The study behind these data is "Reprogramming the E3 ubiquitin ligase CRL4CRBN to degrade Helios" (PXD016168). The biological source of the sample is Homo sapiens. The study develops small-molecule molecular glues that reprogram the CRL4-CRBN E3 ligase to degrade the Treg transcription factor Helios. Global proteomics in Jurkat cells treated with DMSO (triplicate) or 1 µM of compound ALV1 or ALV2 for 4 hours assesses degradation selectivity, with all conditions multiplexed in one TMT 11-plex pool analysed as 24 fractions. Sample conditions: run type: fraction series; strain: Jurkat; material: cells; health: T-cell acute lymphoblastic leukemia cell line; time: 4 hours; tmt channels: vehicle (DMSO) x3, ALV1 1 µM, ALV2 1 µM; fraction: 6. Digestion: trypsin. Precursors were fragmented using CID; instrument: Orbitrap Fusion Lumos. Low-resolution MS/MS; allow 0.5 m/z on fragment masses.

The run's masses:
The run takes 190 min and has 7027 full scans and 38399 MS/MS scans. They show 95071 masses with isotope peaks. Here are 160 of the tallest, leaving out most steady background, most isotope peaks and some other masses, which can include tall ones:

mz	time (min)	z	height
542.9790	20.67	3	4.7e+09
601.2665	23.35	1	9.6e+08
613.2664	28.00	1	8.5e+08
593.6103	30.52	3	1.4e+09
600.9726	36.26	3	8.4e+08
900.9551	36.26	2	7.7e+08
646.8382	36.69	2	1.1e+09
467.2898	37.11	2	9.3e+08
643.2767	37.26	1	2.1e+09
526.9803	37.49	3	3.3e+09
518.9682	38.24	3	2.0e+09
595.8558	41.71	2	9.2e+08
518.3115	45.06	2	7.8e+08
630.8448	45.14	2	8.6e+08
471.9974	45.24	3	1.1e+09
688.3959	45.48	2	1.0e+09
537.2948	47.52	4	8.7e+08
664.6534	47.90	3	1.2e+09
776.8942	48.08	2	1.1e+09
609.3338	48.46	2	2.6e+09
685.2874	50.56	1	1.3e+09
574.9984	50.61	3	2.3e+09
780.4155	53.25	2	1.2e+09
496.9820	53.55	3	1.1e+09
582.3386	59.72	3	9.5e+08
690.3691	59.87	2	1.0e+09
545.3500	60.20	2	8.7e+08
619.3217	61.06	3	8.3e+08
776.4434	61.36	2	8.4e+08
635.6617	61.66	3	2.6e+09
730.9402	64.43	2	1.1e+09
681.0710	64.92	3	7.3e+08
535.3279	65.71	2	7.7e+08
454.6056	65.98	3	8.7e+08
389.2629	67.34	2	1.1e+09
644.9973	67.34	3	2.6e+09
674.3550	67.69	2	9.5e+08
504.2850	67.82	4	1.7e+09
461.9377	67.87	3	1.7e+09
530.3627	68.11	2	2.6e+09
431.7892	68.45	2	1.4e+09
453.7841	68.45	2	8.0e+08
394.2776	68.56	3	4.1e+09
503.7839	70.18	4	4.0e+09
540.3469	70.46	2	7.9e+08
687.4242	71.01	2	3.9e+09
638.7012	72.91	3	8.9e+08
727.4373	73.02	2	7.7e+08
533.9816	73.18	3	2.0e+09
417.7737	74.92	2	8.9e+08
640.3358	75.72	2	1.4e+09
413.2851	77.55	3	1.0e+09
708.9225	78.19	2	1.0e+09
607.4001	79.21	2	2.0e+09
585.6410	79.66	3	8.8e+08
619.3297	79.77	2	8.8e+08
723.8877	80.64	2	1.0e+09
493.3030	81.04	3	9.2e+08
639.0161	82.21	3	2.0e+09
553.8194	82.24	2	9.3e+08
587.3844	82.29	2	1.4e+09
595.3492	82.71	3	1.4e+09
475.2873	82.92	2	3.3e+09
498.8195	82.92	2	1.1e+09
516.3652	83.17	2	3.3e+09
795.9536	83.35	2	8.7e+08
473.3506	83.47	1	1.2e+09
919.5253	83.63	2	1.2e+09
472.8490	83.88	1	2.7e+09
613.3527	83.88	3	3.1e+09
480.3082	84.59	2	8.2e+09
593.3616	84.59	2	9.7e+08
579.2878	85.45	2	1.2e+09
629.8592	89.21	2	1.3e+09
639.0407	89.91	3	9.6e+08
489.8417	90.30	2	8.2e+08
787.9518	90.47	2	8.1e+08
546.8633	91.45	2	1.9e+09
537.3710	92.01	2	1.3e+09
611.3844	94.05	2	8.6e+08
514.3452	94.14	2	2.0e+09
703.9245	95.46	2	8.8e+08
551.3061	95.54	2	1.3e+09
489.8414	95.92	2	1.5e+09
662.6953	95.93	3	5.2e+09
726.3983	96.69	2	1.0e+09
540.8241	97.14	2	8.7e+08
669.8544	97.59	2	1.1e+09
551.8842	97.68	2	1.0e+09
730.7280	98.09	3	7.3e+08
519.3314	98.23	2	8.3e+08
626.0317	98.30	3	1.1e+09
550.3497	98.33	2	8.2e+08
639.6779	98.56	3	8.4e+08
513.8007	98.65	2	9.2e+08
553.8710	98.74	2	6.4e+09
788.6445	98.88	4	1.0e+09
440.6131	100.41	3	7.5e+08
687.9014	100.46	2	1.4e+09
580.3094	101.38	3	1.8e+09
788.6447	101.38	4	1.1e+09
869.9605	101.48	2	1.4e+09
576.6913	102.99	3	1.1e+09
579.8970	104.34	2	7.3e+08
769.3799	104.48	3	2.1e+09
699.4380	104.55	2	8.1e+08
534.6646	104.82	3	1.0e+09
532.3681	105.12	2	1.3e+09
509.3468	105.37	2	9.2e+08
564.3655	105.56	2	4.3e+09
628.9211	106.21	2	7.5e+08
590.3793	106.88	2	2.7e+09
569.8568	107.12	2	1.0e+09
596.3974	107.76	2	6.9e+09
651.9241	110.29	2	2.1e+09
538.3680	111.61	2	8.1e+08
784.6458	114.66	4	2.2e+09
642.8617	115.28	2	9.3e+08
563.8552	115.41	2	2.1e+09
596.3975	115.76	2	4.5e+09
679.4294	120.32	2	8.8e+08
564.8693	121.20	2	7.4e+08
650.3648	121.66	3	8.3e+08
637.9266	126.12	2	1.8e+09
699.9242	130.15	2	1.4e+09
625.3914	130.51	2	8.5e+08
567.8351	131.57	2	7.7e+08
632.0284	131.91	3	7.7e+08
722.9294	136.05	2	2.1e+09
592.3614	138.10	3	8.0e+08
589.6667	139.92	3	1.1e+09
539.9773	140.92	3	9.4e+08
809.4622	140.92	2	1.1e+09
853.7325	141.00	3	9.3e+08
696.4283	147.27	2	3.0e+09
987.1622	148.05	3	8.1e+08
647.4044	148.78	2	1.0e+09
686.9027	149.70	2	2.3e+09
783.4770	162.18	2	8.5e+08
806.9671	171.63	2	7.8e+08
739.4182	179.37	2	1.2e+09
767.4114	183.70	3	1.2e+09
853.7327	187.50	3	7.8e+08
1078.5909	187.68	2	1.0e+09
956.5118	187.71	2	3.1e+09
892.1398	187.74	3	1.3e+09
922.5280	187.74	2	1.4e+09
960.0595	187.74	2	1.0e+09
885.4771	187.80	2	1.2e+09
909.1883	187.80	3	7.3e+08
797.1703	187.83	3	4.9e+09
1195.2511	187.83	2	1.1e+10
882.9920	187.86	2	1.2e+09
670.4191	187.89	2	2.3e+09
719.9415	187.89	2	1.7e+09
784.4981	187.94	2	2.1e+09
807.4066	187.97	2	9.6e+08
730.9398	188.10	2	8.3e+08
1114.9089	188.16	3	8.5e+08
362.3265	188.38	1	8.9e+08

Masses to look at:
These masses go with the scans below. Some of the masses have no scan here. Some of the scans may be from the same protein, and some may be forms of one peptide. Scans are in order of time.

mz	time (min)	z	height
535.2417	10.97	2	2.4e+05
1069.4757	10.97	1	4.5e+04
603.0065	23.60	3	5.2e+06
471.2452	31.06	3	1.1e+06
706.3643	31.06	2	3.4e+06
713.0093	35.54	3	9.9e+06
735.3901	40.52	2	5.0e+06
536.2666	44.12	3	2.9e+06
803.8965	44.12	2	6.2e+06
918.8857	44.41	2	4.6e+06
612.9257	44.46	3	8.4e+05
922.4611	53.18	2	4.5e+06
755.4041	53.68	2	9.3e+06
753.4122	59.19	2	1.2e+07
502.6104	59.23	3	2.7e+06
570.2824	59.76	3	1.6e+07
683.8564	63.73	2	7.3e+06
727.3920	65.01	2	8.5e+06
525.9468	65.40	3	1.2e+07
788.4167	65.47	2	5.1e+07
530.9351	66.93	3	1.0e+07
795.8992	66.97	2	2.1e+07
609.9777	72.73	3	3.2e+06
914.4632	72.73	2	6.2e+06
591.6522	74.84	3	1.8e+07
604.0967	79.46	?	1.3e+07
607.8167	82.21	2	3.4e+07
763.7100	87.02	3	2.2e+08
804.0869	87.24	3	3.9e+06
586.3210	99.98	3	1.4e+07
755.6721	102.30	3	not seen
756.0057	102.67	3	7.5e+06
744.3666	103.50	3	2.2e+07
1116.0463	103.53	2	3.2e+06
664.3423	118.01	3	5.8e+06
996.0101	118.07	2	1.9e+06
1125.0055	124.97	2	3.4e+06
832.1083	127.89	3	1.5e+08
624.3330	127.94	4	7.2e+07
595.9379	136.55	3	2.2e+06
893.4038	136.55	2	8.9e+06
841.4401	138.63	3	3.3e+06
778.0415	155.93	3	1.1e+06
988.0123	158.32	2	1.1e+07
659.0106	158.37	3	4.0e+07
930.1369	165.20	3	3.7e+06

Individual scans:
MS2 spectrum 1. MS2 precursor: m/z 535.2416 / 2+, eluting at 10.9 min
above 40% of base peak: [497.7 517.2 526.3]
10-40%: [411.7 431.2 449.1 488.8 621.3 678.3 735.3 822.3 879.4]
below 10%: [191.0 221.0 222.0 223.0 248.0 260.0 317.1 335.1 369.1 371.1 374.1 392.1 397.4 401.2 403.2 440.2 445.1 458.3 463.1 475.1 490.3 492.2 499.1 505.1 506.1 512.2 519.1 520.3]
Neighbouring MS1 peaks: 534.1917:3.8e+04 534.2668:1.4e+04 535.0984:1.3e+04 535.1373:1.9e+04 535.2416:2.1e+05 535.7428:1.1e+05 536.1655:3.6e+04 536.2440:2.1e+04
Interpretation: (+229.16)-GGGGYGGSGDG
ID confidence: 99%
From: Heterogeneous nuclear ribonucleoprotein A1 (HNRNPA1, P09651) (or a close relative)
Interpreted peaks: 191.0 is y2, 248.0 is y3, 335.1 is y4, 392.1 is y5, 449.1 is y6, 401.2 is b3, 458.3 is b4, 621.3 is b5, 678.3 is b6, 735.3 is b7, 822.3 is b8, 879.4 is b9, 317.1 is y4-18, 374.1 is y5-18, 431.2 is y6-18, 440.2 is b4-18, 526.3 is precursor-18^2

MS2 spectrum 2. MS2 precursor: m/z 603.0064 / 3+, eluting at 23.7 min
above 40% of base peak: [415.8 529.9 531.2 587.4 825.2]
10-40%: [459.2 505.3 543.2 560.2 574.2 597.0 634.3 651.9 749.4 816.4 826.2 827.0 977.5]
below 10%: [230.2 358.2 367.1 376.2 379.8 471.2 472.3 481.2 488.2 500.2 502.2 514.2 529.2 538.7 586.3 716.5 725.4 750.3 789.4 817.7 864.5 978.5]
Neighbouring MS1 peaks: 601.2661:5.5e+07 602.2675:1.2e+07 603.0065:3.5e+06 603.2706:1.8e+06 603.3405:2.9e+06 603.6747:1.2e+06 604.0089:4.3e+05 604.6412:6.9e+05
Interpretation: (+229.16)-K(+229.16)QDLDDEEK(+229.16)
ID confidence: 99%
From: DNA/RNA-binding protein KIN17 (KIN, O60870)
Interpreted peaks: 376.2 is y1, 505.3 is y2, 634.3 is y3, 749.4 is y4, 864.5 is y5, 977.5 is y6, 415.8 is b3^2, 472.3 is b4^2, 529.9 is b5^2, 651.9 is b7^2, 716.5 is b8^2, 488.2 is y2-17, 587.4 is b6^2 or b1, 597.0 is precursor-18^3, 750.3 is y4 M+1, 978.5 is y6 M+1

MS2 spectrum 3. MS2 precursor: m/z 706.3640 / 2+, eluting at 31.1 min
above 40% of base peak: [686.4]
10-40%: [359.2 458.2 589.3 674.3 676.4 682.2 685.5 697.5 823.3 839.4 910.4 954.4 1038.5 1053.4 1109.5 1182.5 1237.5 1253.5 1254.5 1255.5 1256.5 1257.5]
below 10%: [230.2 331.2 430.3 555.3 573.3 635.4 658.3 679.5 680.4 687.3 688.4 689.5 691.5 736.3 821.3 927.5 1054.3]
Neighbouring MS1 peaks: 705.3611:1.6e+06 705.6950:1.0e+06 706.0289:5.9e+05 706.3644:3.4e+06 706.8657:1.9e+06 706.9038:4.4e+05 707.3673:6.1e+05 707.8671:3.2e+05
Interpretation: (+229.16)-EVMSYAQAQR
ID confidence: 99%
From: Peregrin (BRPF1, P55201)
Interpreted peaks: 573.3 is y5, 736.3 is y6, 823.3 is y7, 954.4 is y8, 1053.4 is y9, 359.2 is b1, 458.2 is b2, 589.3 is b3, 676.4 is b4, 839.4 is b5, 910.4 is b6, 1038.5 is b7, 1109.5 is b8, 1237.5 is b9, 555.3 is y5-18, 658.3 is b4-18, 821.3 is b5-18, 331.2 is a1, 430.3 is a2, 697.5 is precursor-18^2, 1054.3 is y9 M+1

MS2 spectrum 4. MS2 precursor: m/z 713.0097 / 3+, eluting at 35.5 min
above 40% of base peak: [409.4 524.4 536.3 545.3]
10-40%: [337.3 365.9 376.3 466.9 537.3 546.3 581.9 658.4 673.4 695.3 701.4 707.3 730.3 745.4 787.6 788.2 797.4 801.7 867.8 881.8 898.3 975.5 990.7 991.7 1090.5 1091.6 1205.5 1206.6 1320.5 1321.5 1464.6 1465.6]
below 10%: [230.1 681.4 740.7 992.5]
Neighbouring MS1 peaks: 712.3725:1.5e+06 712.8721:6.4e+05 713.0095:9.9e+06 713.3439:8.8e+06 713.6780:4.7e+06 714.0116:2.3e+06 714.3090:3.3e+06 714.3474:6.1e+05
Interpretation: (+229.16)-LSDLSTEDDDSGHC(+57.02)K(+229.16)
ID confidence: 99%
From: Outer dense fiber protein 2 (ODF2, Q5BJF6)
Interpreted peaks: 376.3 is y1, 536.3 is y2, 673.4 is y3, 337.3 is y3^2, 730.3 is y4, 365.9 is y4^2, 409.4 is y5^2, 466.9 is y6^2, 524.4 is y7^2, 581.9 is y8^2, 740.7 is y11^2, 898.3 is y14^2, 545.3 is b3, 658.4 is b4, 745.4 is b5, 975.5 is b7, 1090.5 is b8, 1205.5 is b9, 1320.5 is b10, 1464.6 is b12, 801.7 is b13^2, 881.8 is b14^2, 695.3 is b11-18^2, 707.3 is precursor-18^3, 537.3 is y2 M+1, 546.3 is b3 M+1

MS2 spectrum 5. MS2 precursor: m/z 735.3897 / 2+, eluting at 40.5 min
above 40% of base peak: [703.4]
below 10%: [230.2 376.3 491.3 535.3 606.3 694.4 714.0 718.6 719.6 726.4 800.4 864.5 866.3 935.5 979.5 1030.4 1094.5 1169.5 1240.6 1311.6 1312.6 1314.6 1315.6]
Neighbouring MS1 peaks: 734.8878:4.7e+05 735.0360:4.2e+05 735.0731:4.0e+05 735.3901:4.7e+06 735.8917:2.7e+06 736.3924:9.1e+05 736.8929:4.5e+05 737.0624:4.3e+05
Interpretation: (+229.16)-ASFAPM(+15.99)EDK(+229.16)
ID confidence: 99%
From: Outer dense fiber protein 2 (ODF2, Q5BJF6)
Interpreted peaks: 376.3 is y1, 491.3 is y2, 864.5 is y5, 535.3 is b3, 606.3 is b4, 703.4 is b5, 979.5 is b7, 1094.5 is b8, 726.4 is precursor-18^2

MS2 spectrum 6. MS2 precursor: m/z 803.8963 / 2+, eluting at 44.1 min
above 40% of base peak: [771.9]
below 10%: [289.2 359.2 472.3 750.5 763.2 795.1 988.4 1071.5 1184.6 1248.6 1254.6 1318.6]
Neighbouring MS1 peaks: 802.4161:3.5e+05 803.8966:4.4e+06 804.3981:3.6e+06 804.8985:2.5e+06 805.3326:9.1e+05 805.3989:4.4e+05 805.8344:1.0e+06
Interpretation: (+229.16)-ELM(+15.99)AWNQAENR
ID confidence: 90%
From: Small ribosomal subunit protein mS26 (MRPS26, Q9BYN8)
Interpreted peaks: 289.2 is y2, 988.4 is y8, 1248.6 is y10, 359.2 is b1, 472.3 is b2, 1318.6 is b9, 795.1 is precursor-18^2

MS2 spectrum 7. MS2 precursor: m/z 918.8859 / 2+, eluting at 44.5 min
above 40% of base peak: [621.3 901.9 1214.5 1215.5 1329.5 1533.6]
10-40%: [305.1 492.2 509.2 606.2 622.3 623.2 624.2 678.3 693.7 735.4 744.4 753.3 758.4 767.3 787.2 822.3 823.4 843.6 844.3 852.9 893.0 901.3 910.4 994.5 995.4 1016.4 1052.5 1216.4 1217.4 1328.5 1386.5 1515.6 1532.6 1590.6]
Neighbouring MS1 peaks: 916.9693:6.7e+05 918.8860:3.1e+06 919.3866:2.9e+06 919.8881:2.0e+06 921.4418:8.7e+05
Against scan 1, the neutral mass is about 767.29 Da heavier. The peaks in common include scan 1's b5, b6, b7 and b8. Moved by the same mass: that scan's y6 to 1216.4 (y13 here).
Interpretation: (+229.16)-GGGGYGGSGDGYNGFGND
ID confidence: 90%
From: Heterogeneous nuclear ribonucleoprotein A1 (HNRNPA1, P09651) (or a close relative)
Interpreted peaks: 305.1 is y3, 509.2 is y5, 623.2 is y6, 1216.4 is y13, 621.3 is b5, 678.3 is b6, 735.4 is b7, 822.3 is b8, 994.5 is b10, 1214.5 is b12, 1328.5 is b13, 1532.6 is b15, 492.2 is y5-17, 606.2 is y6-17, 1515.6 is b15-17, 622.3 is b5 M+1

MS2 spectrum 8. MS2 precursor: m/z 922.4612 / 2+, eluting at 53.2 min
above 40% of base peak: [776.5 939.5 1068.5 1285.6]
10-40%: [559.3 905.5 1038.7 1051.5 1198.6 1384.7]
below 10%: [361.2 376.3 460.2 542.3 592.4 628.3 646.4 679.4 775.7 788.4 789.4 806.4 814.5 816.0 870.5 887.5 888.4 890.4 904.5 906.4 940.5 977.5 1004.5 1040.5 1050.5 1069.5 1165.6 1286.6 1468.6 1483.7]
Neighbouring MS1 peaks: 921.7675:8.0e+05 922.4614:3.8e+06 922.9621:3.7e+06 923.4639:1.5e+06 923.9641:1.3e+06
Interpretation: NVM(+15.99)VVSC(+57.02)VYPSSEK(+229.16)
ID confidence: 99%
From: Serine/threonine-protein phosphatase 4 regulatory subunit 2 (PPP4R2, Q9NY27)
Interpreted peaks: 376.3 is y1, 592.4 is y3, 679.4 is y4, 776.5 is y5, 939.5 is y6, 1038.7 is y7, 1198.6 is y8, 1285.6 is y9, 1384.7 is y10, 1483.7 is y11, 816.0 is y12^2, 361.2 is b3, 460.2 is b4, 559.3 is b5, 646.4 is b6, 806.4 is b7, 905.5 is b8, 1068.5 is b9, 1165.6 is b10, 1468.6 is b13, 542.3 is b5-17, 628.3 is b6-18, 788.4 is b7-18, 887.5 is b8-18, 888.4 is b8-17, 1050.5 is b9-18, 1051.5 is b9-17, 1040.5 is a9, 906.4 is b8 M+1, 940.5 is y6 M+1, 1069.5 is b9 M+1, 1286.6 is y9 M+1

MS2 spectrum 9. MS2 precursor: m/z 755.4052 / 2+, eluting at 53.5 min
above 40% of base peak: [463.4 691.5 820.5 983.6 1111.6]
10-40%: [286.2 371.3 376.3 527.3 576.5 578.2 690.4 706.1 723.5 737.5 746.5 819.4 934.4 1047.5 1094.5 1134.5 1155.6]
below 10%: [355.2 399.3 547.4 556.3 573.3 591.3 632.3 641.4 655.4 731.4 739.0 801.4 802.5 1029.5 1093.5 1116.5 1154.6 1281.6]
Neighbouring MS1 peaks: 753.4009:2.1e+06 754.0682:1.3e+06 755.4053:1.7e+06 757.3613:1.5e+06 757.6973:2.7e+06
Interpretation: VEGIQYEDISK(+229.16)
ID confidence: 99%
From: DNA/RNA-binding protein KIN17 (KIN, O60870)
Interpreted peaks: 376.3 is y1, 463.4 is y2, 576.5 is y3, 691.5 is y4, 820.5 is y5, 983.6 is y6, 1111.6 is y7, 556.3 is y7^2, 1281.6 is y9, 641.4 is y9^2, 706.1 is y10^2, 286.2 is b3, 399.3 is b4, 527.3 is b5, 690.4 is b6, 819.4 is b7, 934.4 is b8, 1047.5 is b9, 1134.5 is b10, 1093.5 is y7-18, 1094.5 is y7-17, 547.4 is y7-18^2, 632.3 is y9-18^2, 801.4 is b7-18, 1029.5 is b9-18, 1116.5 is b10-18, 371.3 is a4, 746.5 is precursor-18^2

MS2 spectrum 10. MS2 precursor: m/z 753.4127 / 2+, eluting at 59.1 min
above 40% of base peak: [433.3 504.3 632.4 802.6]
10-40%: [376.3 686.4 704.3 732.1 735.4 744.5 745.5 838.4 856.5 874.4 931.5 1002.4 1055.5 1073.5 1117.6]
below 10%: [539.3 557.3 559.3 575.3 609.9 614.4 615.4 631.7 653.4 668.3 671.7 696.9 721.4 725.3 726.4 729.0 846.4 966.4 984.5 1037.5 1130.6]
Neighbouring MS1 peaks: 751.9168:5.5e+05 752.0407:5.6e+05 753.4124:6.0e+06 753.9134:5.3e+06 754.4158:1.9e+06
Interpretation: LSSTWEGIQAGK(+229.16)
ID confidence: 99%
From: Transaldolase (TALDO1, P37837)
Interpreted peaks: 376.3 is y1, 433.3 is y2, 504.3 is y3, 632.4 is y4, 745.5 is y5, 802.6 is y6, 931.5 is y7, 1117.6 is y8, 559.3 is y8^2, 609.9 is y9^2, 653.4 is y10^2, 696.9 is y11^2, 575.3 is b5, 704.3 is b6, 874.4 is b8, 1002.4 is b9, 1073.5 is b10, 1130.6 is b11, 614.4 is y4-18, 615.4 is y4-17, 557.3 is b5-18, 686.4 is b6-18, 856.5 is b8-18, 984.5 is b9-18, 1055.5 is b10-18, 846.4 is a8, 744.5 is precursor-18^2

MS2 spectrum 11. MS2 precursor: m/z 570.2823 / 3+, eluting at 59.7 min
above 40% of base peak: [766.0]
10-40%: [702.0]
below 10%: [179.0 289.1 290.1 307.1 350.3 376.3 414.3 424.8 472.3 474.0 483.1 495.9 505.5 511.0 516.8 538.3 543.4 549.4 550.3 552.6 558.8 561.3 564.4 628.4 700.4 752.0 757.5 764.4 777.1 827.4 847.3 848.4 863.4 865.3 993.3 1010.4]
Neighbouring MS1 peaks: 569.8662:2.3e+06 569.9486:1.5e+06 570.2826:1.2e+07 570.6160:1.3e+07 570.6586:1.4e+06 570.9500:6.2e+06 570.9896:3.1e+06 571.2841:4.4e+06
Interpretation: (+229.16)-ELVQQYHQFQC(+57.02)
ID confidence: 99%
From: BRISC and BRCA1-A complex member 2 (BABAM2, Q9NXR7)
Interpreted peaks: 179.0 is y1, 307.1 is y2, 472.3 is b2, 350.3 is b4^2, 628.4 is b8^2, 702.0 is b9^2, 766.0 is b10^2, 289.1 is y2-18, 290.1 is y2-17

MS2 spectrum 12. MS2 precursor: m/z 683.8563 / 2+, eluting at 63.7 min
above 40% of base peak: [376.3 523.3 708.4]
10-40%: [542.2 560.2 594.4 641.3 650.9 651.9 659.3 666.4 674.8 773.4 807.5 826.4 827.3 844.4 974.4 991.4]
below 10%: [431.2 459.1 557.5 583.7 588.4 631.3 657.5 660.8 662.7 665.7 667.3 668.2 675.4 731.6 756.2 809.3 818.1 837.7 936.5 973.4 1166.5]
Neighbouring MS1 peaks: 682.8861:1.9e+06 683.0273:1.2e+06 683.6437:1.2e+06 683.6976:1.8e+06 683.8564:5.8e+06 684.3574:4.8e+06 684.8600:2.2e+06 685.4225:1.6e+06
Interpretation: SLDDEVNAFK(+229.16)
ID confidence: 99%
From: Septin-6 (SEPTIN6, Q14141)
Interpreted peaks: 376.3 is y1, 523.3 is y2, 594.4 is y3, 708.4 is y4, 807.5 is y5, 936.5 is y6, 1166.5 is y8, 583.7 is y8^2, 431.2 is b4, 560.2 is b5, 659.3 is b6, 773.4 is b7, 844.4 is b8, 991.4 is b9, 542.2 is b5-18, 641.3 is b6-18, 756.2 is b7-17, 826.4 is b8-18, 827.3 is b8-17, 973.4 is b9-18, 974.4 is b9-17, 674.8 is precursor-18^2

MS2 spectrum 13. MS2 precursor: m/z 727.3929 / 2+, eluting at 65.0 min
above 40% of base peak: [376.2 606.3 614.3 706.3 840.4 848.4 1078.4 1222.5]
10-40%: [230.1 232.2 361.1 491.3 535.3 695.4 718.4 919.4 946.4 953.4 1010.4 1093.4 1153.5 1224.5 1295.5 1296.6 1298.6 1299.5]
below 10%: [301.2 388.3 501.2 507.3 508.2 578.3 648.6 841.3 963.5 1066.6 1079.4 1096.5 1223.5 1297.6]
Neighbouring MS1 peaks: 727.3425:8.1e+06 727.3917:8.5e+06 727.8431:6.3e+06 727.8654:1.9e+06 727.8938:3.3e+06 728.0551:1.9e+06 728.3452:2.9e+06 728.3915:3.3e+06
Compared with scan 5, this peptide measures about 15.99 Da lighter. Shared peaks include that scan's b3, b4, y1 and y2. Shifted by that mass: scan 5's b7 to 963.5, b8 to 1078.4, y5 to 848.4.
Interpretation: (+229.16)-ASFAPMEDK(+229.16)
ID confidence: 99%
From: Outer dense fiber protein 2 (ODF2, Q5BJF6)
Interpreted peaks: 376.2 is y1, 491.3 is y2, 848.4 is y5, 919.4 is y6, 1066.6 is y7, 1153.5 is y8, 301.2 is b1, 388.3 is b2, 535.3 is b3, 606.3 is b4, 963.5 is b7, 1078.4 is b8, 507.3 is a3, 578.3 is a4, 718.4 is precursor-18^2, 1079.4 is b8 M+1

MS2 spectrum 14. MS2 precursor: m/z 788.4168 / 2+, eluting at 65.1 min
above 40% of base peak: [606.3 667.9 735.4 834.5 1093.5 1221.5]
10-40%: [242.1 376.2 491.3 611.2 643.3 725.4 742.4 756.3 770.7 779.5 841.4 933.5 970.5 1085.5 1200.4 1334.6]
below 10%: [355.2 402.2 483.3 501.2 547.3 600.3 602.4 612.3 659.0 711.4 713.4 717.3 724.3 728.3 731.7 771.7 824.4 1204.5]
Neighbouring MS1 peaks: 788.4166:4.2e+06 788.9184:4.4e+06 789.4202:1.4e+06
Interpretation: LQIQC(+57.02)VVEDDK(+229.16)
ID confidence: 99%
From: Elongation factor 1-delta (EEF1D, P29692) (or a close relative)
Interpreted peaks: 376.2 is y1, 491.3 is y2, 606.3 is y3, 735.4 is y4, 834.5 is y5, 933.5 is y6, 1093.5 is y7, 547.3 is y7^2, 1221.5 is y8, 611.2 is y8^2, 1334.6 is y9, 667.9 is y9^2, 731.7 is y10^2, 242.1 is b2, 355.2 is b3, 483.3 is b4, 643.3 is b5, 742.4 is b6, 841.4 is b7, 970.5 is b8, 1085.5 is b9, 1200.4 is b10, 717.3 is y4-18, 1204.5 is y8-17, 602.4 is y8-18^2, 659.0 is y9-18^2, 724.3 is b6-18, 725.4 is b6-17, 824.4 is b7-17, 779.5 is precursor-18^2

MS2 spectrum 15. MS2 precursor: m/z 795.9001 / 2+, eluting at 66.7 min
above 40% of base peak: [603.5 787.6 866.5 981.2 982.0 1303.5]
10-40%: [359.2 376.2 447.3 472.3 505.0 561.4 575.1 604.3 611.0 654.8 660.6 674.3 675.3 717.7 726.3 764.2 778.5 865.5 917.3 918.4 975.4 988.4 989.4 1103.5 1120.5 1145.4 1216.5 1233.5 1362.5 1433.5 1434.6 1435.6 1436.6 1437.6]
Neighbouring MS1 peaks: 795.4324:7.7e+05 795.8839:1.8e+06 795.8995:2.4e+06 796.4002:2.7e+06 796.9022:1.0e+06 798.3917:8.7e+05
Against scan 6, this peptide measures about 15.99 Da lighter. The peaks in common include scan 6's b1, b2 and y8.
Interpretation: (+229.16)-ELMAWNQAENR
ID confidence: 90%
From: Small ribosomal subunit protein mS26 (MRPS26, Q9BYN8)
Interpreted peaks: 917.3 is y7, 988.4 is y8, 359.2 is b1, 472.3 is b2, 603.5 is b3, 674.3 is b4, 575.1 is a3, 604.3 is b3 M+1

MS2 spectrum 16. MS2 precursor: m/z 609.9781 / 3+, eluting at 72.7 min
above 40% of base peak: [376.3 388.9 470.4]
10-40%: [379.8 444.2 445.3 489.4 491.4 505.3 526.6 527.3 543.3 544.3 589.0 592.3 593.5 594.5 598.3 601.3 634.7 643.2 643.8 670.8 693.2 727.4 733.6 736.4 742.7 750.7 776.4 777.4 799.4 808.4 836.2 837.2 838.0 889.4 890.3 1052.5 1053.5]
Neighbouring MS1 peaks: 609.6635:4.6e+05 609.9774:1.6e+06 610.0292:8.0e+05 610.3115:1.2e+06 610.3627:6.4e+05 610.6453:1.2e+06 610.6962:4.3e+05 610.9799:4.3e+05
Compared with scan 8, the neutral mass is about 16.00 Da lighter. The peaks in common include scan 8's y1, y3 and y5. Moved by the same mass: that scan's b4 to 444.2, b5 to 543.3, b8 to 889.4, b9 to 1052.5.
Interpretation: NVMVVSC(+57.02)VYPSSEK(+229.16)
ID confidence: 99%
From: Serine/threonine-protein phosphatase 4 regulatory subunit 2 (PPP4R2, Q9NY27)
Interpreted peaks: 376.3 is y1, 505.3 is y2, 592.3 is y3, 776.4 is y5, 388.9 is y5^2, 470.4 is y6^2, 643.2 is y9^2, 693.2 is y10^2, 742.7 is y11^2, 444.2 is b4, 543.3 is b5, 889.4 is b8, 445.3 is b8^2, 1052.5 is b9, 733.6 is y11-18^2, 544.3 is b5 M+1

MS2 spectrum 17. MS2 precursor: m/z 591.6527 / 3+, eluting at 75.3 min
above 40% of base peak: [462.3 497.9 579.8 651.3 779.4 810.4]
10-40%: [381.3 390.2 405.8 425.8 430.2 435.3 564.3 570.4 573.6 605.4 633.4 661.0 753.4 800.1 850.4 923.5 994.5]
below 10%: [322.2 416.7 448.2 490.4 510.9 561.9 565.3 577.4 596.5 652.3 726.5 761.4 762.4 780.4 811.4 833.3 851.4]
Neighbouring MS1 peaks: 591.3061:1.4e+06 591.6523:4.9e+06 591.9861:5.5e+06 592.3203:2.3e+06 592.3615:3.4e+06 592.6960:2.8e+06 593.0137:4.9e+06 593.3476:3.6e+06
Interpretation: (+229.16)-SIPPEGLAQSELM(+15.99)R
ID confidence: 99%
From: Phenylalanine--tRNA ligase alpha subunit (FARSA, Q9Y285)
Interpreted peaks: 322.2 is y2, 435.3 is y3, 564.3 is y4, 651.3 is y5, 779.4 is y6, 390.2 is y6^2, 850.4 is y7, 425.8 is y7^2, 510.9 is y9^2, 430.2 is b2, 753.4 is b5, 810.4 is b6, 405.8 is b6^2, 923.5 is b7, 462.3 is b7^2, 994.5 is b8, 497.9 is b8^2, 561.9 is b9^2, 605.4 is b10^2, 726.5 is b12^2, 800.1 is b13^2, 633.4 is y5-18, 761.4 is y6-18, 833.3 is y7-17, 416.7 is y7-18^2, 661.0 is b11-18^2, 565.3 is y4 M+1, 652.3 is y5 M+1, 780.4 is y6 M+1, 811.4 is b6 M+1, 851.4 is y7 M+1

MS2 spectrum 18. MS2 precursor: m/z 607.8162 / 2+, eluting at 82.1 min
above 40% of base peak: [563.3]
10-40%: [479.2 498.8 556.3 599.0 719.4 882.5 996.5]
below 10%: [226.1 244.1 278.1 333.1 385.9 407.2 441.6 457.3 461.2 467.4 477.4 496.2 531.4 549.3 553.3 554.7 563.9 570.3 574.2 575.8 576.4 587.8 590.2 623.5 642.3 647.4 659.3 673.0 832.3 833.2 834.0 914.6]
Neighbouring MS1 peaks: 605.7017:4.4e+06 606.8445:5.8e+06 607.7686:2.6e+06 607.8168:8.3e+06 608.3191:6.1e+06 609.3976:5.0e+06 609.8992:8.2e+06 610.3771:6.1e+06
Interpretation: (+229.16)-INVYYNEA
ID confidence: 99%
From: Tubulin beta-4B chain (TUBB4B, P68371) (or a close relative)
Interpreted peaks: 333.1 is y3, 496.2 is y4, 659.3 is y5, 457.3 is b2, 556.3 is b3, 719.4 is b4, 882.5 is b5, 996.5 is b6, 479.2 is y4-17, 642.3 is y5-17, 599.0 is precursor-18^2

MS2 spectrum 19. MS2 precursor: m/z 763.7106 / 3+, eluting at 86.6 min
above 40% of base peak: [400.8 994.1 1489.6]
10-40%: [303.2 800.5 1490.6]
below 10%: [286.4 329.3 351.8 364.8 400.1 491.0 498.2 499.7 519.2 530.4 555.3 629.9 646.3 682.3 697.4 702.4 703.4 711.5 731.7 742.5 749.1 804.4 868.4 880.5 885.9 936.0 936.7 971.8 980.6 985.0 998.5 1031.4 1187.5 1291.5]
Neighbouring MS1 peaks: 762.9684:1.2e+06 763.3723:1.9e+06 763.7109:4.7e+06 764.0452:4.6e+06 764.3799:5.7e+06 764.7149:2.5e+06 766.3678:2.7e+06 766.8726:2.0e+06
Interpretation: (+229.16)-REGIDPTPYYWYTDQR
ID confidence: 99%
From: Asparagine--tRNA ligase, cytoplasmic (NARS1, O43776)
Interpreted peaks: 303.2 is y2, 519.2 is y4, 682.3 is y5, 868.4 is y6, 1031.4 is y7, 1291.5 is y9, 646.3 is y9^2, 1489.6 is y11, 800.5 is b5, 400.8 is b5^2, 998.5 is b7, 499.7 is b7^2, 629.9 is b9^2, 711.5 is b10^2, 804.4 is b11^2, 885.9 is b12^2, 936.7 is b13^2, 994.1 is b14^2, 400.1 is y3-18, 555.3 is b3-17, 880.5 is b6-17, 702.4 is b10-18^2, 985.0 is b14-18^2, 1490.6 is y11 M+1

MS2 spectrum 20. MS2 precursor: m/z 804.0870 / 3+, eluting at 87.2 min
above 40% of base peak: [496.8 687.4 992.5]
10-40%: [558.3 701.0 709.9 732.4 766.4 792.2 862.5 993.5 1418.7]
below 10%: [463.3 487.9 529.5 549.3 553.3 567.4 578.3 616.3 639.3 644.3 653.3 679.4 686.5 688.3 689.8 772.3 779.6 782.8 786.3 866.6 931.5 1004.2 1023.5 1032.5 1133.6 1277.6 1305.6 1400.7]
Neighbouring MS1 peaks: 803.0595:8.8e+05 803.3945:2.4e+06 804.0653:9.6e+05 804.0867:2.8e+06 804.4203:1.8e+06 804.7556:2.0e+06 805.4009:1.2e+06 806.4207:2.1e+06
Interpretation: (+229.16)-VSLSAPM(+15.99)TTN(+0.98)GLPESTDSK(+229.16)
ID confidence: 95%
From: Serine/threonine-protein phosphatase 4 regulatory subunit 2 (PPP4R2, Q9NY27)
Interpreted peaks: 463.3 is y2, 578.3 is y3, 679.4 is y4, 766.4 is y5, 992.5 is y7, 496.8 is y7^2, 553.3 is y8^2, 1277.6 is y10, 639.3 is y10^2, 689.8 is y11^2, 862.5 is y14^2, 529.5 is b3, 616.3 is b4, 687.4 is b5, 931.5 is b7, 1032.5 is b8, 1133.6 is b9, 567.4 is b9^2, 1305.6 is b11, 653.3 is b11^2, 1418.7 is b12, 709.9 is b12^2, 866.6 is b15^2, 558.3 is b9-18^2, 644.3 is b11-18^2, 1400.7 is b12-18, 701.0 is b12-18^2, 688.3 is b5 M+1, 993.5 is y7 M+1

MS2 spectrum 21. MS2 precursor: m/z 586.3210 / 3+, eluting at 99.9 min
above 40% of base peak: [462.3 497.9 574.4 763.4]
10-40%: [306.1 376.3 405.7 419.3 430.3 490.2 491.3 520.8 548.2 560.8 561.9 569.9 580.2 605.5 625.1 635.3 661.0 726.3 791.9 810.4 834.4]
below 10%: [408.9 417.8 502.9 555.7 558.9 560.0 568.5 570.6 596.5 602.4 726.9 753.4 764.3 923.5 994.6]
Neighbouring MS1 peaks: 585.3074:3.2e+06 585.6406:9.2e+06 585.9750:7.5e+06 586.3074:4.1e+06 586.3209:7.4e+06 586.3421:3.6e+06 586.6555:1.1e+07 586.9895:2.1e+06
Relative to scan 17, this peptide measures about 16.00 Da lighter. Shared peaks include that scan's b6, b6^2, b7, b7^2, b8, b8^2, b10^2 and b12^2. Moved by the same mass, divided by the ion's charge: scan 17's b13^2 to 791.9, y2 to 306.1, y3 to 419.3, y4 to 548.2, y5 to 635.3.
Interpretation: (+229.16)-SIPPEGLAQSELMR
ID confidence: 99%
From: Phenylalanine--tRNA ligase alpha subunit (FARSA, Q9Y285)
Interpreted peaks: 306.1 is y2, 419.3 is y3, 548.2 is y4, 635.3 is y5, 763.4 is y6, 834.4 is y7, 417.8 is y7^2, 502.9 is y9^2, 430.3 is b2, 753.4 is b5, 810.4 is b6, 405.7 is b6^2, 923.5 is b7, 462.3 is b7^2, 994.6 is b8, 497.9 is b8^2, 605.5 is b10^2, 726.3 is b12^2, 791.9 is b13^2, 408.9 is y7-18^2, 661.0 is b11-18^2, 764.3 is y6 M+1

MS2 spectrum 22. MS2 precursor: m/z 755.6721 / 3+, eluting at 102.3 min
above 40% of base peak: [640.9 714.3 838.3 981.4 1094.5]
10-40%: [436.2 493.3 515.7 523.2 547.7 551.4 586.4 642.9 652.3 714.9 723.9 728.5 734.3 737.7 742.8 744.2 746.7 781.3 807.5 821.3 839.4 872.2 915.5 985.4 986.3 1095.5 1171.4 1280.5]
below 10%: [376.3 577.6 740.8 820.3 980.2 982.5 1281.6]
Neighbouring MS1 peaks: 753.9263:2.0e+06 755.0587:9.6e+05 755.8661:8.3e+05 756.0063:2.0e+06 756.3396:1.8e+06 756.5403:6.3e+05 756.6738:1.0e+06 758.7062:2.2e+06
Interpretation: (+229.16)-EYGDTGEIWFGEESM(+15.99)NR
ID confidence: 99%
From: EEF1A lysine methyltransferase 2 (EEF1AKMT2, Q5JPI9)
Interpreted peaks: 436.2 is y3, 523.2 is y4, 652.3 is y5, 781.3 is y6, 838.3 is y7, 985.4 is y8, 493.3 is y8^2, 1171.4 is y9, 586.4 is y9^2, 642.9 is y10^2, 981.4 is b7, 1094.5 is b8, 547.7 is b8^2, 1280.5 is b9, 640.9 is b9^2, 714.3 is b10^2, 742.8 is b11^2, 807.5 is b12^2, 915.5 is b14^2, 820.3 is y7-18, 821.3 is y7-17, 872.2 is b13^2 or y15^2, 839.4 is y7 M+1, 982.5 is b7 M+1, 986.3 is y8 M+1, 1095.5 is b8 M+1, 1281.6 is b9 M+1

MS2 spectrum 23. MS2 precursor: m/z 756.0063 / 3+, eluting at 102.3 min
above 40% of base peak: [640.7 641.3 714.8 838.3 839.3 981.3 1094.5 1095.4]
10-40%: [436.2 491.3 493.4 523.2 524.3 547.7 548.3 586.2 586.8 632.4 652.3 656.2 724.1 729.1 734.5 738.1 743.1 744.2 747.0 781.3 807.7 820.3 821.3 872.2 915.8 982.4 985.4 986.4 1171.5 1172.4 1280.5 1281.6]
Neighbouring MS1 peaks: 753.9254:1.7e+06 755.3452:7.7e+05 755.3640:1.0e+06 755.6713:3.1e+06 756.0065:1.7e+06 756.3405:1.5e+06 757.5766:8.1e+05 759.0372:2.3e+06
Interpretation: (+229.16)-EYGDTGEIWFGEESM(+15.99)NR picked at isotope +1
ID confidence: 99%
From: EEF1A lysine methyltransferase 2 (EEF1AKMT2, Q5JPI9)
Interpreted peaks: 436.2 is y3, 523.2 is y4, 652.3 is y5, 781.3 is y6, 838.3 is y7, 985.4 is y8, 493.4 is y8^2, 1171.5 is y9, 586.2 is y9^2, 981.3 is b7, 491.3 is b7^2, 1094.5 is b8, 547.7 is b8^2, 1280.5 is b9, 640.7 is b9^2, 714.8 is b10^2, 743.1 is b11^2, 807.7 is b12^2, 915.8 is b14^2, 820.3 is y7-18, 821.3 is y7-17, 872.2 is b13^2 or y15^2, 524.3 is y4 M+1, 839.3 is y7 M+1

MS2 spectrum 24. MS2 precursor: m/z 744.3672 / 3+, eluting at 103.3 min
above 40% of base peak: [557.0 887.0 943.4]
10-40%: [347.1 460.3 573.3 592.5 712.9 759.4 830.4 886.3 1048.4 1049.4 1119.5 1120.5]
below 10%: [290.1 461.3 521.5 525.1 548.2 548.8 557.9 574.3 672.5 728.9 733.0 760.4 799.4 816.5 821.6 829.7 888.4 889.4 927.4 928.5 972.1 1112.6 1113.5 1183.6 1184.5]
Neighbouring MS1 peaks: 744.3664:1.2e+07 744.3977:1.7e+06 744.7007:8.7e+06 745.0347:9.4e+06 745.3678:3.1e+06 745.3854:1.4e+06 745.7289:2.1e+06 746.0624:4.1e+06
Interpretation: (+229.16)-VNNNQQNAAC(+57.02)EWLLGDR
ID confidence: 99%
From: Ubiquitin-associated domain-containing protein 1 (UBAC1, Q9BSL1)
Interpreted peaks: 290.1 is y2, 347.1 is y3, 460.3 is y4, 573.3 is y5, 759.4 is y6, 888.4 is y7, 1048.4 is y8, 1119.5 is y9, 799.4 is b5, 927.4 is b6, 521.5 is b7^2, 1112.6 is b8, 557.0 is b8^2, 1183.6 is b9, 592.5 is b9^2, 672.5 is b10^2, 943.4 is b14^2, 461.3 is y4 M+1, 574.3 is y5 M+1

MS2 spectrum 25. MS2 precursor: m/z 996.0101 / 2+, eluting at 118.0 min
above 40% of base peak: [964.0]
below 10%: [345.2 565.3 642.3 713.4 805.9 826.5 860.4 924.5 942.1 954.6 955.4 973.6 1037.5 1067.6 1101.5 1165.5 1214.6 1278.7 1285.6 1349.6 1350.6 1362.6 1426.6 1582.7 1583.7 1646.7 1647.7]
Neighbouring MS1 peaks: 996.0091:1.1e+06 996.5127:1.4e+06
Interpretation: (+229.16)-DPAEALQLPM(+15.99)DYVQR
ID confidence: 99%
From: Phenylalanine--tRNA ligase alpha subunit (FARSA, Q9Y285)
Interpreted peaks: 565.3 is y4, 924.5 is y7, 1037.5 is y8, 1278.7 is y10, 1349.6 is y11, 1646.7 is y14, 345.2 is b1, 642.3 is b4, 713.4 is b5, 826.5 is b6, 954.6 is b7, 1067.6 is b8, 1426.6 is b11, 955.4 is b7 M+1, 1350.6 is y11 M+1, 1647.7 is y14 M+1

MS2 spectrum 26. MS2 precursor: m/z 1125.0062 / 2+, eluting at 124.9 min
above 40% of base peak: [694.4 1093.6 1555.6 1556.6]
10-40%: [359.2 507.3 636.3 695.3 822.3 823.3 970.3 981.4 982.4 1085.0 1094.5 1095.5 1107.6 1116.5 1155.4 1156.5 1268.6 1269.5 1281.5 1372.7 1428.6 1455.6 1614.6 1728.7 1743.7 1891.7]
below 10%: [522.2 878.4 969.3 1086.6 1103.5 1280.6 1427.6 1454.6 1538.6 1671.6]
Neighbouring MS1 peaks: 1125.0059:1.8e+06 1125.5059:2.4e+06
Relative to scan 22, the neutral mass is about 16.00 Da lighter. Shared peaks include scan 22's b7 and b9. Moved by the same mass: scan 22's y4 to 507.3, y5 to 636.3, y7 to 822.3, y8 to 969.3, y9 to 1155.4.
Interpretation: (+229.16)-EYGDTGEIWFGEESMNR
ID confidence: 99%
From: EEF1A lysine methyltransferase 2 (EEF1AKMT2, Q5JPI9)
Interpreted peaks: 507.3 is y4, 636.3 is y5, 822.3 is y7, 969.3 is y8, 1155.4 is y9, 1268.6 is y10, 1454.6 is y12, 1555.6 is y13, 359.2 is b1, 522.2 is b2, 694.4 is b4, 981.4 is b7, 1280.6 is b9, 1427.6 is b10, 1538.6 is y13-17, 695.3 is b4 M+1, 823.3 is y7 M+1

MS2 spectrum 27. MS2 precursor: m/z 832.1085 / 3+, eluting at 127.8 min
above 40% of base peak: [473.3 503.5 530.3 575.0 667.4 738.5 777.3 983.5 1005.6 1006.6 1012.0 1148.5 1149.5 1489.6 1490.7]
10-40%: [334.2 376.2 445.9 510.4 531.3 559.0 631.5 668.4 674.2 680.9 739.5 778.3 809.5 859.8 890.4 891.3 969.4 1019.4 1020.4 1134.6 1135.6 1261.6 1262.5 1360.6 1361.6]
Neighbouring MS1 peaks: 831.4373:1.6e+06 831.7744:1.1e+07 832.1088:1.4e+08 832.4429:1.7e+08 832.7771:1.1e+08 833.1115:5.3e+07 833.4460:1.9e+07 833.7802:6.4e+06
Interpretation: (+229.16)-DTSEDIEELVEPVAAHGPK(+229.16)
ID confidence: 99%
From: 26S proteasome non-ATPase regulatory subunit 1 (PSMD1, Q99460)
Interpreted peaks: 376.2 is y1, 473.3 is y2, 530.3 is y3, 667.4 is y4, 334.2 is y4^2, 809.5 is y6, 1005.6 is y8, 503.5 is y8^2, 1134.6 is y9, 674.2 is y11^2, 859.8 is y14^2, 777.3 is b5, 890.4 is b6, 1019.4 is b7, 510.4 is b7^2, 1148.5 is b8, 1261.6 is b9, 631.5 is b9^2, 1360.6 is b10, 680.9 is b10^2, 1489.6 is b11, 983.5 is b16^2, 1012.0 is b17^2, 559.0 is y9-18^2, 445.9 is b6^2 or y7-18^2, 738.5 is y5 or y12^2, 531.3 is y3 M+1, 668.4 is y4 M+1, 778.3 is b5 M+1, 891.3 is b6 M+1, 1006.6 is y8 M+1, 1020.4 is b7 M+1, 1149.5 is b8 M+1, 1262.5 is b9 M+1

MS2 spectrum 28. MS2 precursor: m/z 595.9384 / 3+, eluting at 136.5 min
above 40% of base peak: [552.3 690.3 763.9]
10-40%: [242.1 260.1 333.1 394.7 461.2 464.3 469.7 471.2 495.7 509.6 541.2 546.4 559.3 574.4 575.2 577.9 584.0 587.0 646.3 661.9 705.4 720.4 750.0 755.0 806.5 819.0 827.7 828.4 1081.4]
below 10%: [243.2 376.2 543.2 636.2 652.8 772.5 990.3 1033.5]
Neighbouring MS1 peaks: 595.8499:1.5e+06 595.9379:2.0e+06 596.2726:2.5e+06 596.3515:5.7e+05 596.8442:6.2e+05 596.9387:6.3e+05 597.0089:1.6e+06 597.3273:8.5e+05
Interpretation: (+229.16)-EAESC(+57.02)DC(+57.02)LQGFQL
ID confidence: 99%
From: Tubulin beta-4B chain (TUBB4B, P68371) (or a close relative)
Interpreted peaks: 260.1 is y2, 464.3 is y4, 705.4 is y6, 559.3 is b3, 646.3 is b4, 806.5 is b5, 461.2 is b6^2, 1081.4 is b7, 661.9 is b9^2, 690.3 is b10^2, 763.9 is b11^2, 827.7 is b12^2, 242.1 is y2-18, 574.4 is y5-18, 652.8 is b9-18^2, 755.0 is b11-18^2, 819.0 is b12-18^2, 541.2 is b7^2 or b3-18

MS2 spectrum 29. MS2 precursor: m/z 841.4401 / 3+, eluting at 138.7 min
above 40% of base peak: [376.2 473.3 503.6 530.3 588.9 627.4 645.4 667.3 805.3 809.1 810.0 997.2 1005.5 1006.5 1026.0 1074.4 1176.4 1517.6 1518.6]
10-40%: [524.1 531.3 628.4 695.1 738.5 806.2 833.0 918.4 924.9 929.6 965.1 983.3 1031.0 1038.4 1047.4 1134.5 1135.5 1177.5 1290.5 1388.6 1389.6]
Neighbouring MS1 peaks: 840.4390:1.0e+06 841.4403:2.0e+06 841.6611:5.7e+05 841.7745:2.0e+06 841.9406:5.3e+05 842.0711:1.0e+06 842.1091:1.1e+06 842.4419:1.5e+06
Against scan 27, this peptide measures about 27.99 Da heavier. Shared peaks include scan 27's y1, y2, y3, y4, y8 and y9. Shifted by that mass, divided by the ion's charge: that scan's b5 to 805.3, b6 to 918.4, b7 to 1047.4, b8 to 1176.4, b9^2 to 645.4.
Interpretation: (+229.16)-DTS(+27.99)EDIEELVEPVAAHGPK(+229.16)
ID confidence: 55%
Other candidates: (+229.16)-DT(+27.99)SEDIEELVEPVAAHGPK(+229.16), 30%
From: 26S proteasome non-ATPase regulatory subunit 1 (PSMD1, Q99460)
Interpreted peaks, assuming the first: 376.2 is y1, 473.3 is y2, 530.3 is y3, 667.3 is y4, 1005.5 is y8, 1134.5 is y9, 805.3 is b5, 918.4 is b6, 1047.4 is b7, 1176.4 is b8, 645.4 is b9^2, 1388.6 is b10, 695.1 is b10^2, 1517.6 is b11, 997.2 is b16^2, 1026.0 is b17^2, 1074.4 is b18^2, 738.5 is y5 or y12^2, 531.3 is y3 M+1, 806.2 is b5 M+1, 1006.5 is y8 M+1, 1177.5 is b8 M+1, 1389.6 is b10 M+1

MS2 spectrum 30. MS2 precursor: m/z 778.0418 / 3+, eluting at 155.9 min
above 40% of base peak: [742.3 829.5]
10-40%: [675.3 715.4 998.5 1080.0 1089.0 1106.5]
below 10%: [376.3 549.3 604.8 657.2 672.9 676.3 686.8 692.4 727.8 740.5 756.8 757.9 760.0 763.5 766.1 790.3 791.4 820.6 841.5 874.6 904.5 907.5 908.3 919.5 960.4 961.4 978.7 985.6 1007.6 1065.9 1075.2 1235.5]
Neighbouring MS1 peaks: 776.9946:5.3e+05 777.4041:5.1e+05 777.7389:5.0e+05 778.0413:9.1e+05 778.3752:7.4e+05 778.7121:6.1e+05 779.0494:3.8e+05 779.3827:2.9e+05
Interpretation: (+229.16)-FWEVISDEHGIDPTGTYH
ID confidence: 99%
From: Tubulin beta-4B chain (TUBB4B, P68371) (or a close relative)
Interpreted peaks: 675.3 is y6, 790.3 is y7, 960.4 is y9, 549.3 is y10^2, 978.7 is y17^2, 692.4 is b3, 791.4 is b4, 904.5 is b5, 1106.5 is b7, 1235.5 is b8, 686.8 is b9^2, 715.4 is b10^2, 829.5 is b12^2, 1007.6 is b16^2, 1089.0 is b17^2, 657.2 is y6-18, 604.8 is y11-18^2, 919.5 is b14-18^2, 998.5 is b16-18^2, 1080.0 is b17-18^2, 676.3 is y6 M+1, 961.4 is y9 M+1

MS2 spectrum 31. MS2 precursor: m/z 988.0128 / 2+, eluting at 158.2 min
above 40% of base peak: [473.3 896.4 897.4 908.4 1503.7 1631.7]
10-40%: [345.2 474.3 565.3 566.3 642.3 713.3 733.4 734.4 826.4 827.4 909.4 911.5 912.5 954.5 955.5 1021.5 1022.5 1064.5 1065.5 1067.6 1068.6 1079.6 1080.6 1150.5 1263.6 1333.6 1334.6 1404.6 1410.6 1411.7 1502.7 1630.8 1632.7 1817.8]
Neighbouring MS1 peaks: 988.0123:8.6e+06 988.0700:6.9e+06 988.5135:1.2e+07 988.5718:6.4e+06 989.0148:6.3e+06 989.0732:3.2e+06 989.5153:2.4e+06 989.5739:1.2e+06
Compared with scan 25, this peptide measures about 15.99 Da lighter. Recurring here: scan 25's b1, b4, b5, b6, b7, b8 and y4. Shifted by that mass: that scan's b11 to 1410.6, y7 to 908.4, y8 to 1021.5, y11 to 1333.6, y14 to 1630.8.
Interpretation: (+229.16)-DPAEALQLPMDYVQR
ID confidence: 99%
From: Phenylalanine--tRNA ligase alpha subunit (FARSA, Q9Y285)
Interpreted peaks: 565.3 is y4, 908.4 is y7, 1021.5 is y8, 1333.6 is y11, 1630.8 is y14, 345.2 is b1, 642.3 is b4, 713.3 is b5, 826.4 is b6, 954.5 is b7, 1067.6 is b8, 1410.6 is b11, 566.3 is y4 M+1, 827.4 is b6 M+1, 955.5 is b7 M+1

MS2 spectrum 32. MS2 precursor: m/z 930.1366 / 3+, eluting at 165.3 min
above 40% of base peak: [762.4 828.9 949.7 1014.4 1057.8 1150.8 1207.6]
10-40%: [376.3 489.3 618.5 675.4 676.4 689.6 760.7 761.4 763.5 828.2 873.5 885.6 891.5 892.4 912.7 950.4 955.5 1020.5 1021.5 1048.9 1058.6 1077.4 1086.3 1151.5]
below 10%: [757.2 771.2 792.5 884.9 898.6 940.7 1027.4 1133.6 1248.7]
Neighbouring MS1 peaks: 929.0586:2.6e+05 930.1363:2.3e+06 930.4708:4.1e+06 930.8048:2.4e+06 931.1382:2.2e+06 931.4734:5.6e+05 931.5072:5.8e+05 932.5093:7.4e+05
Interpretation: (+229.16)-IHQALYC(+57.02)FDYDLEESGEIK(+229.16)
ID confidence: 99%
From: Condensin-2 complex subunit G2 (NCAPG2, Q86XI2)
Interpreted peaks: 376.3 is y1, 489.3 is y2, 618.5 is y3, 675.4 is y4, 762.4 is y5, 891.5 is y6, 1020.5 is y7, 1133.6 is y8, 1248.7 is y9, 792.5 is b5, 955.5 is b6, 689.6 is b9^2, 771.2 is b10^2, 884.9 is b12^2, 949.7 is b13^2, 1014.4 is b14^2, 1057.8 is b15^2, 1086.3 is b16^2, 1150.8 is b17^2, 1207.6 is b18^2, 873.5 is y6-18, 940.7 is b13-18^2, 828.2 is b11^2 or y12-18^2, 1048.9 is b15-17^2 or b15-18^2, 676.4 is y4 M+1, 763.5 is y5 M+1, 892.4 is y6 M+1, 1021.5 is y7 M+1

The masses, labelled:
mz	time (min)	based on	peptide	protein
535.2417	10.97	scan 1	(+229.16)-GGGGYGGSGDG	HNRNPA1 (or a close relative)
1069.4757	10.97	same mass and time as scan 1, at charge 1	(+229.16)-GGGGYGGSGDG	HNRNPA1 (or a close relative)
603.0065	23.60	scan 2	(+229.16)-K(+229.16)QDLDDEEK(+229.16)	KIN
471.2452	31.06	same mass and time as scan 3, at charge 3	(+229.16)-EVMSYAQAQR	BRPF1
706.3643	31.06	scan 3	(+229.16)-EVMSYAQAQR	BRPF1
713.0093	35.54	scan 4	(+229.16)-LSDLSTEDDDSGHC(+57.02)K(+229.16)	ODF2
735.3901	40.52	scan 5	(+229.16)-ASFAPM(+15.99)EDK(+229.16)	ODF2
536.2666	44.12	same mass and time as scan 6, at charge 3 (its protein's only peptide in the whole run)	(+229.16)-ELM(+15.99)AWNQAENR	MRPS26 (rests on one peptide)
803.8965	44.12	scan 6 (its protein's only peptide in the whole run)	(+229.16)-ELM(+15.99)AWNQAENR	MRPS26 (rests on one peptide)
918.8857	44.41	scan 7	(+229.16)-GGGGYGGSGDGYNGFGND	HNRNPA1 (or a close relative)
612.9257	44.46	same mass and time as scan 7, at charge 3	(+229.16)-GGGGYGGSGDGYNGFGND	HNRNPA1 (or a close relative)
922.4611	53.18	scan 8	NVM(+15.99)VVSC(+57.02)VYPSSEK(+229.16)	PPP4R2
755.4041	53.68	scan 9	VEGIQYEDISK(+229.16)	KIN
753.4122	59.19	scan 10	LSSTWEGIQAGK(+229.16)	TALDO1
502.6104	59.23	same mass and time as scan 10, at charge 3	LSSTWEGIQAGK(+229.16)	TALDO1
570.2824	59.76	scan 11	(+229.16)-ELVQQYHQFQC(+57.02)	BABAM2
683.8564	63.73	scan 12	SLDDEVNAFK(+229.16)	SEPTIN6
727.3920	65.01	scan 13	(+229.16)-ASFAPMEDK(+229.16)	ODF2
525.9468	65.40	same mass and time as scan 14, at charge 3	LQIQC(+57.02)VVEDDK(+229.16)	EEF1D (or a close relative)
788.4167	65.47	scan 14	LQIQC(+57.02)VVEDDK(+229.16)	EEF1D (or a close relative)
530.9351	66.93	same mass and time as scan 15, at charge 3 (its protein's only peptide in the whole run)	(+229.16)-ELMAWNQAENR	MRPS26 (rests on one peptide)
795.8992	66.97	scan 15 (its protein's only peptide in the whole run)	(+229.16)-ELMAWNQAENR	MRPS26 (rests on one peptide)
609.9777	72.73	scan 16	NVMVVSC(+57.02)VYPSSEK(+229.16)	PPP4R2
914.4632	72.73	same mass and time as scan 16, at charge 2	NVMVVSC(+57.02)VYPSSEK(+229.16)	PPP4R2
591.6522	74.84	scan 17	(+229.16)-SIPPEGLAQSELM(+15.99)R	FARSA
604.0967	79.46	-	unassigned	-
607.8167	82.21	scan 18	(+229.16)-INVYYNEA	TUBB4B (or a close relative)
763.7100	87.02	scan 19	(+229.16)-REGIDPTPYYWYTDQR	NARS1
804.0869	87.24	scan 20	(+229.16)-VSLSAPM(+15.99)TTN(+0.98)GLPESTDSK(+229.16)	PPP4R2
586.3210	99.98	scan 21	(+229.16)-SIPPEGLAQSELMR	FARSA
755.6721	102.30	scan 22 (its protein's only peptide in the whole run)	(+229.16)-EYGDTGEIWFGEESM(+15.99)NR	EEF1AKMT2 (rests on one peptide)
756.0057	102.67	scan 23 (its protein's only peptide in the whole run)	(+229.16)-EYGDTGEIWFGEESM(+15.99)NR picked at isotope +1	EEF1AKMT2 (rests on one peptide)
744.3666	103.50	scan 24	(+229.16)-VNNNQQNAAC(+57.02)EWLLGDR	UBAC1
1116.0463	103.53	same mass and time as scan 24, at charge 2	(+229.16)-VNNNQQNAAC(+57.02)EWLLGDR	UBAC1
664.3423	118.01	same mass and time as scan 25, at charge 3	(+229.16)-DPAEALQLPM(+15.99)DYVQR	FARSA
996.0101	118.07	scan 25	(+229.16)-DPAEALQLPM(+15.99)DYVQR	FARSA
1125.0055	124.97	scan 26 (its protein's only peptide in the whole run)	(+229.16)-EYGDTGEIWFGEESMNR	EEF1AKMT2 (rests on one peptide)
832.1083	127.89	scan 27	(+229.16)-DTSEDIEELVEPVAAHGPK(+229.16)	PSMD1
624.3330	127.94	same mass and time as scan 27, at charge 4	(+229.16)-DTSEDIEELVEPVAAHGPK(+229.16)	PSMD1
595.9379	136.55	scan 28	(+229.16)-EAESC(+57.02)DC(+57.02)LQGFQL	TUBB4B (or a close relative)
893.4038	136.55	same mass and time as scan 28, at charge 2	(+229.16)-EAESC(+57.02)DC(+57.02)LQGFQL	TUBB4B (or a close relative)
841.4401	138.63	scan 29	(+229.16)-DTS(+27.99)EDIEELVEPVAAHGPK(+229.16) (site uncertain)	PSMD1
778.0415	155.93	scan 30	(+229.16)-FWEVISDEHGIDPTGTYH	TUBB4B (or a close relative)
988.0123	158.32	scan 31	(+229.16)-DPAEALQLPMDYVQR	FARSA
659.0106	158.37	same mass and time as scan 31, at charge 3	(+229.16)-DPAEALQLPMDYVQR	FARSA
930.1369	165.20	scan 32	(+229.16)-IHQALYC(+57.02)FDYDLEESGEIK(+229.16)	NCAPG2

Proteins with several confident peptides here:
- Scans 1 and 7: 2 peptides of Heterogeneous nuclear ribonucleoprotein A1 (HNRNPA1, P09651). These scans cover residues 233-250 of its 372 residues. Each could also come from a close relative.
- Scans 2 and 9: 2 peptides of DNA/RNA-binding protein KIN17 (KIN, O60870). These scans cover residues 160-168 and 381-391 of its 393 residues.
- Scans 4, 5 and 13: 2 peptides of Outer dense fiber protein 2 (ODF2, Q5BJF6). These scans cover residues 105-119 and 513-521 of its 829 residues.
- Scans 8, 16 and 20: 2 peptides of Serine/threonine-protein phosphatase 4 regulatory subunit 2 (PPP4R2, Q9NY27). These scans cover residues 128-141 and 182-200 of its 417 residues.
- Scans 17, 21, 25 and 31: 2 peptides of Phenylalanine--tRNA ligase alpha subunit (FARSA, Q9Y285). These scans cover residues 83-96 and 281-295 of its 508 residues.
- Scans 18, 28 and 30: 3 peptides of Tubulin beta-4B chain (TUBB4B, P68371). These scans cover residues 20-37, 47-54 and 123-135 of its 445 residues. Each could also come from a close relative.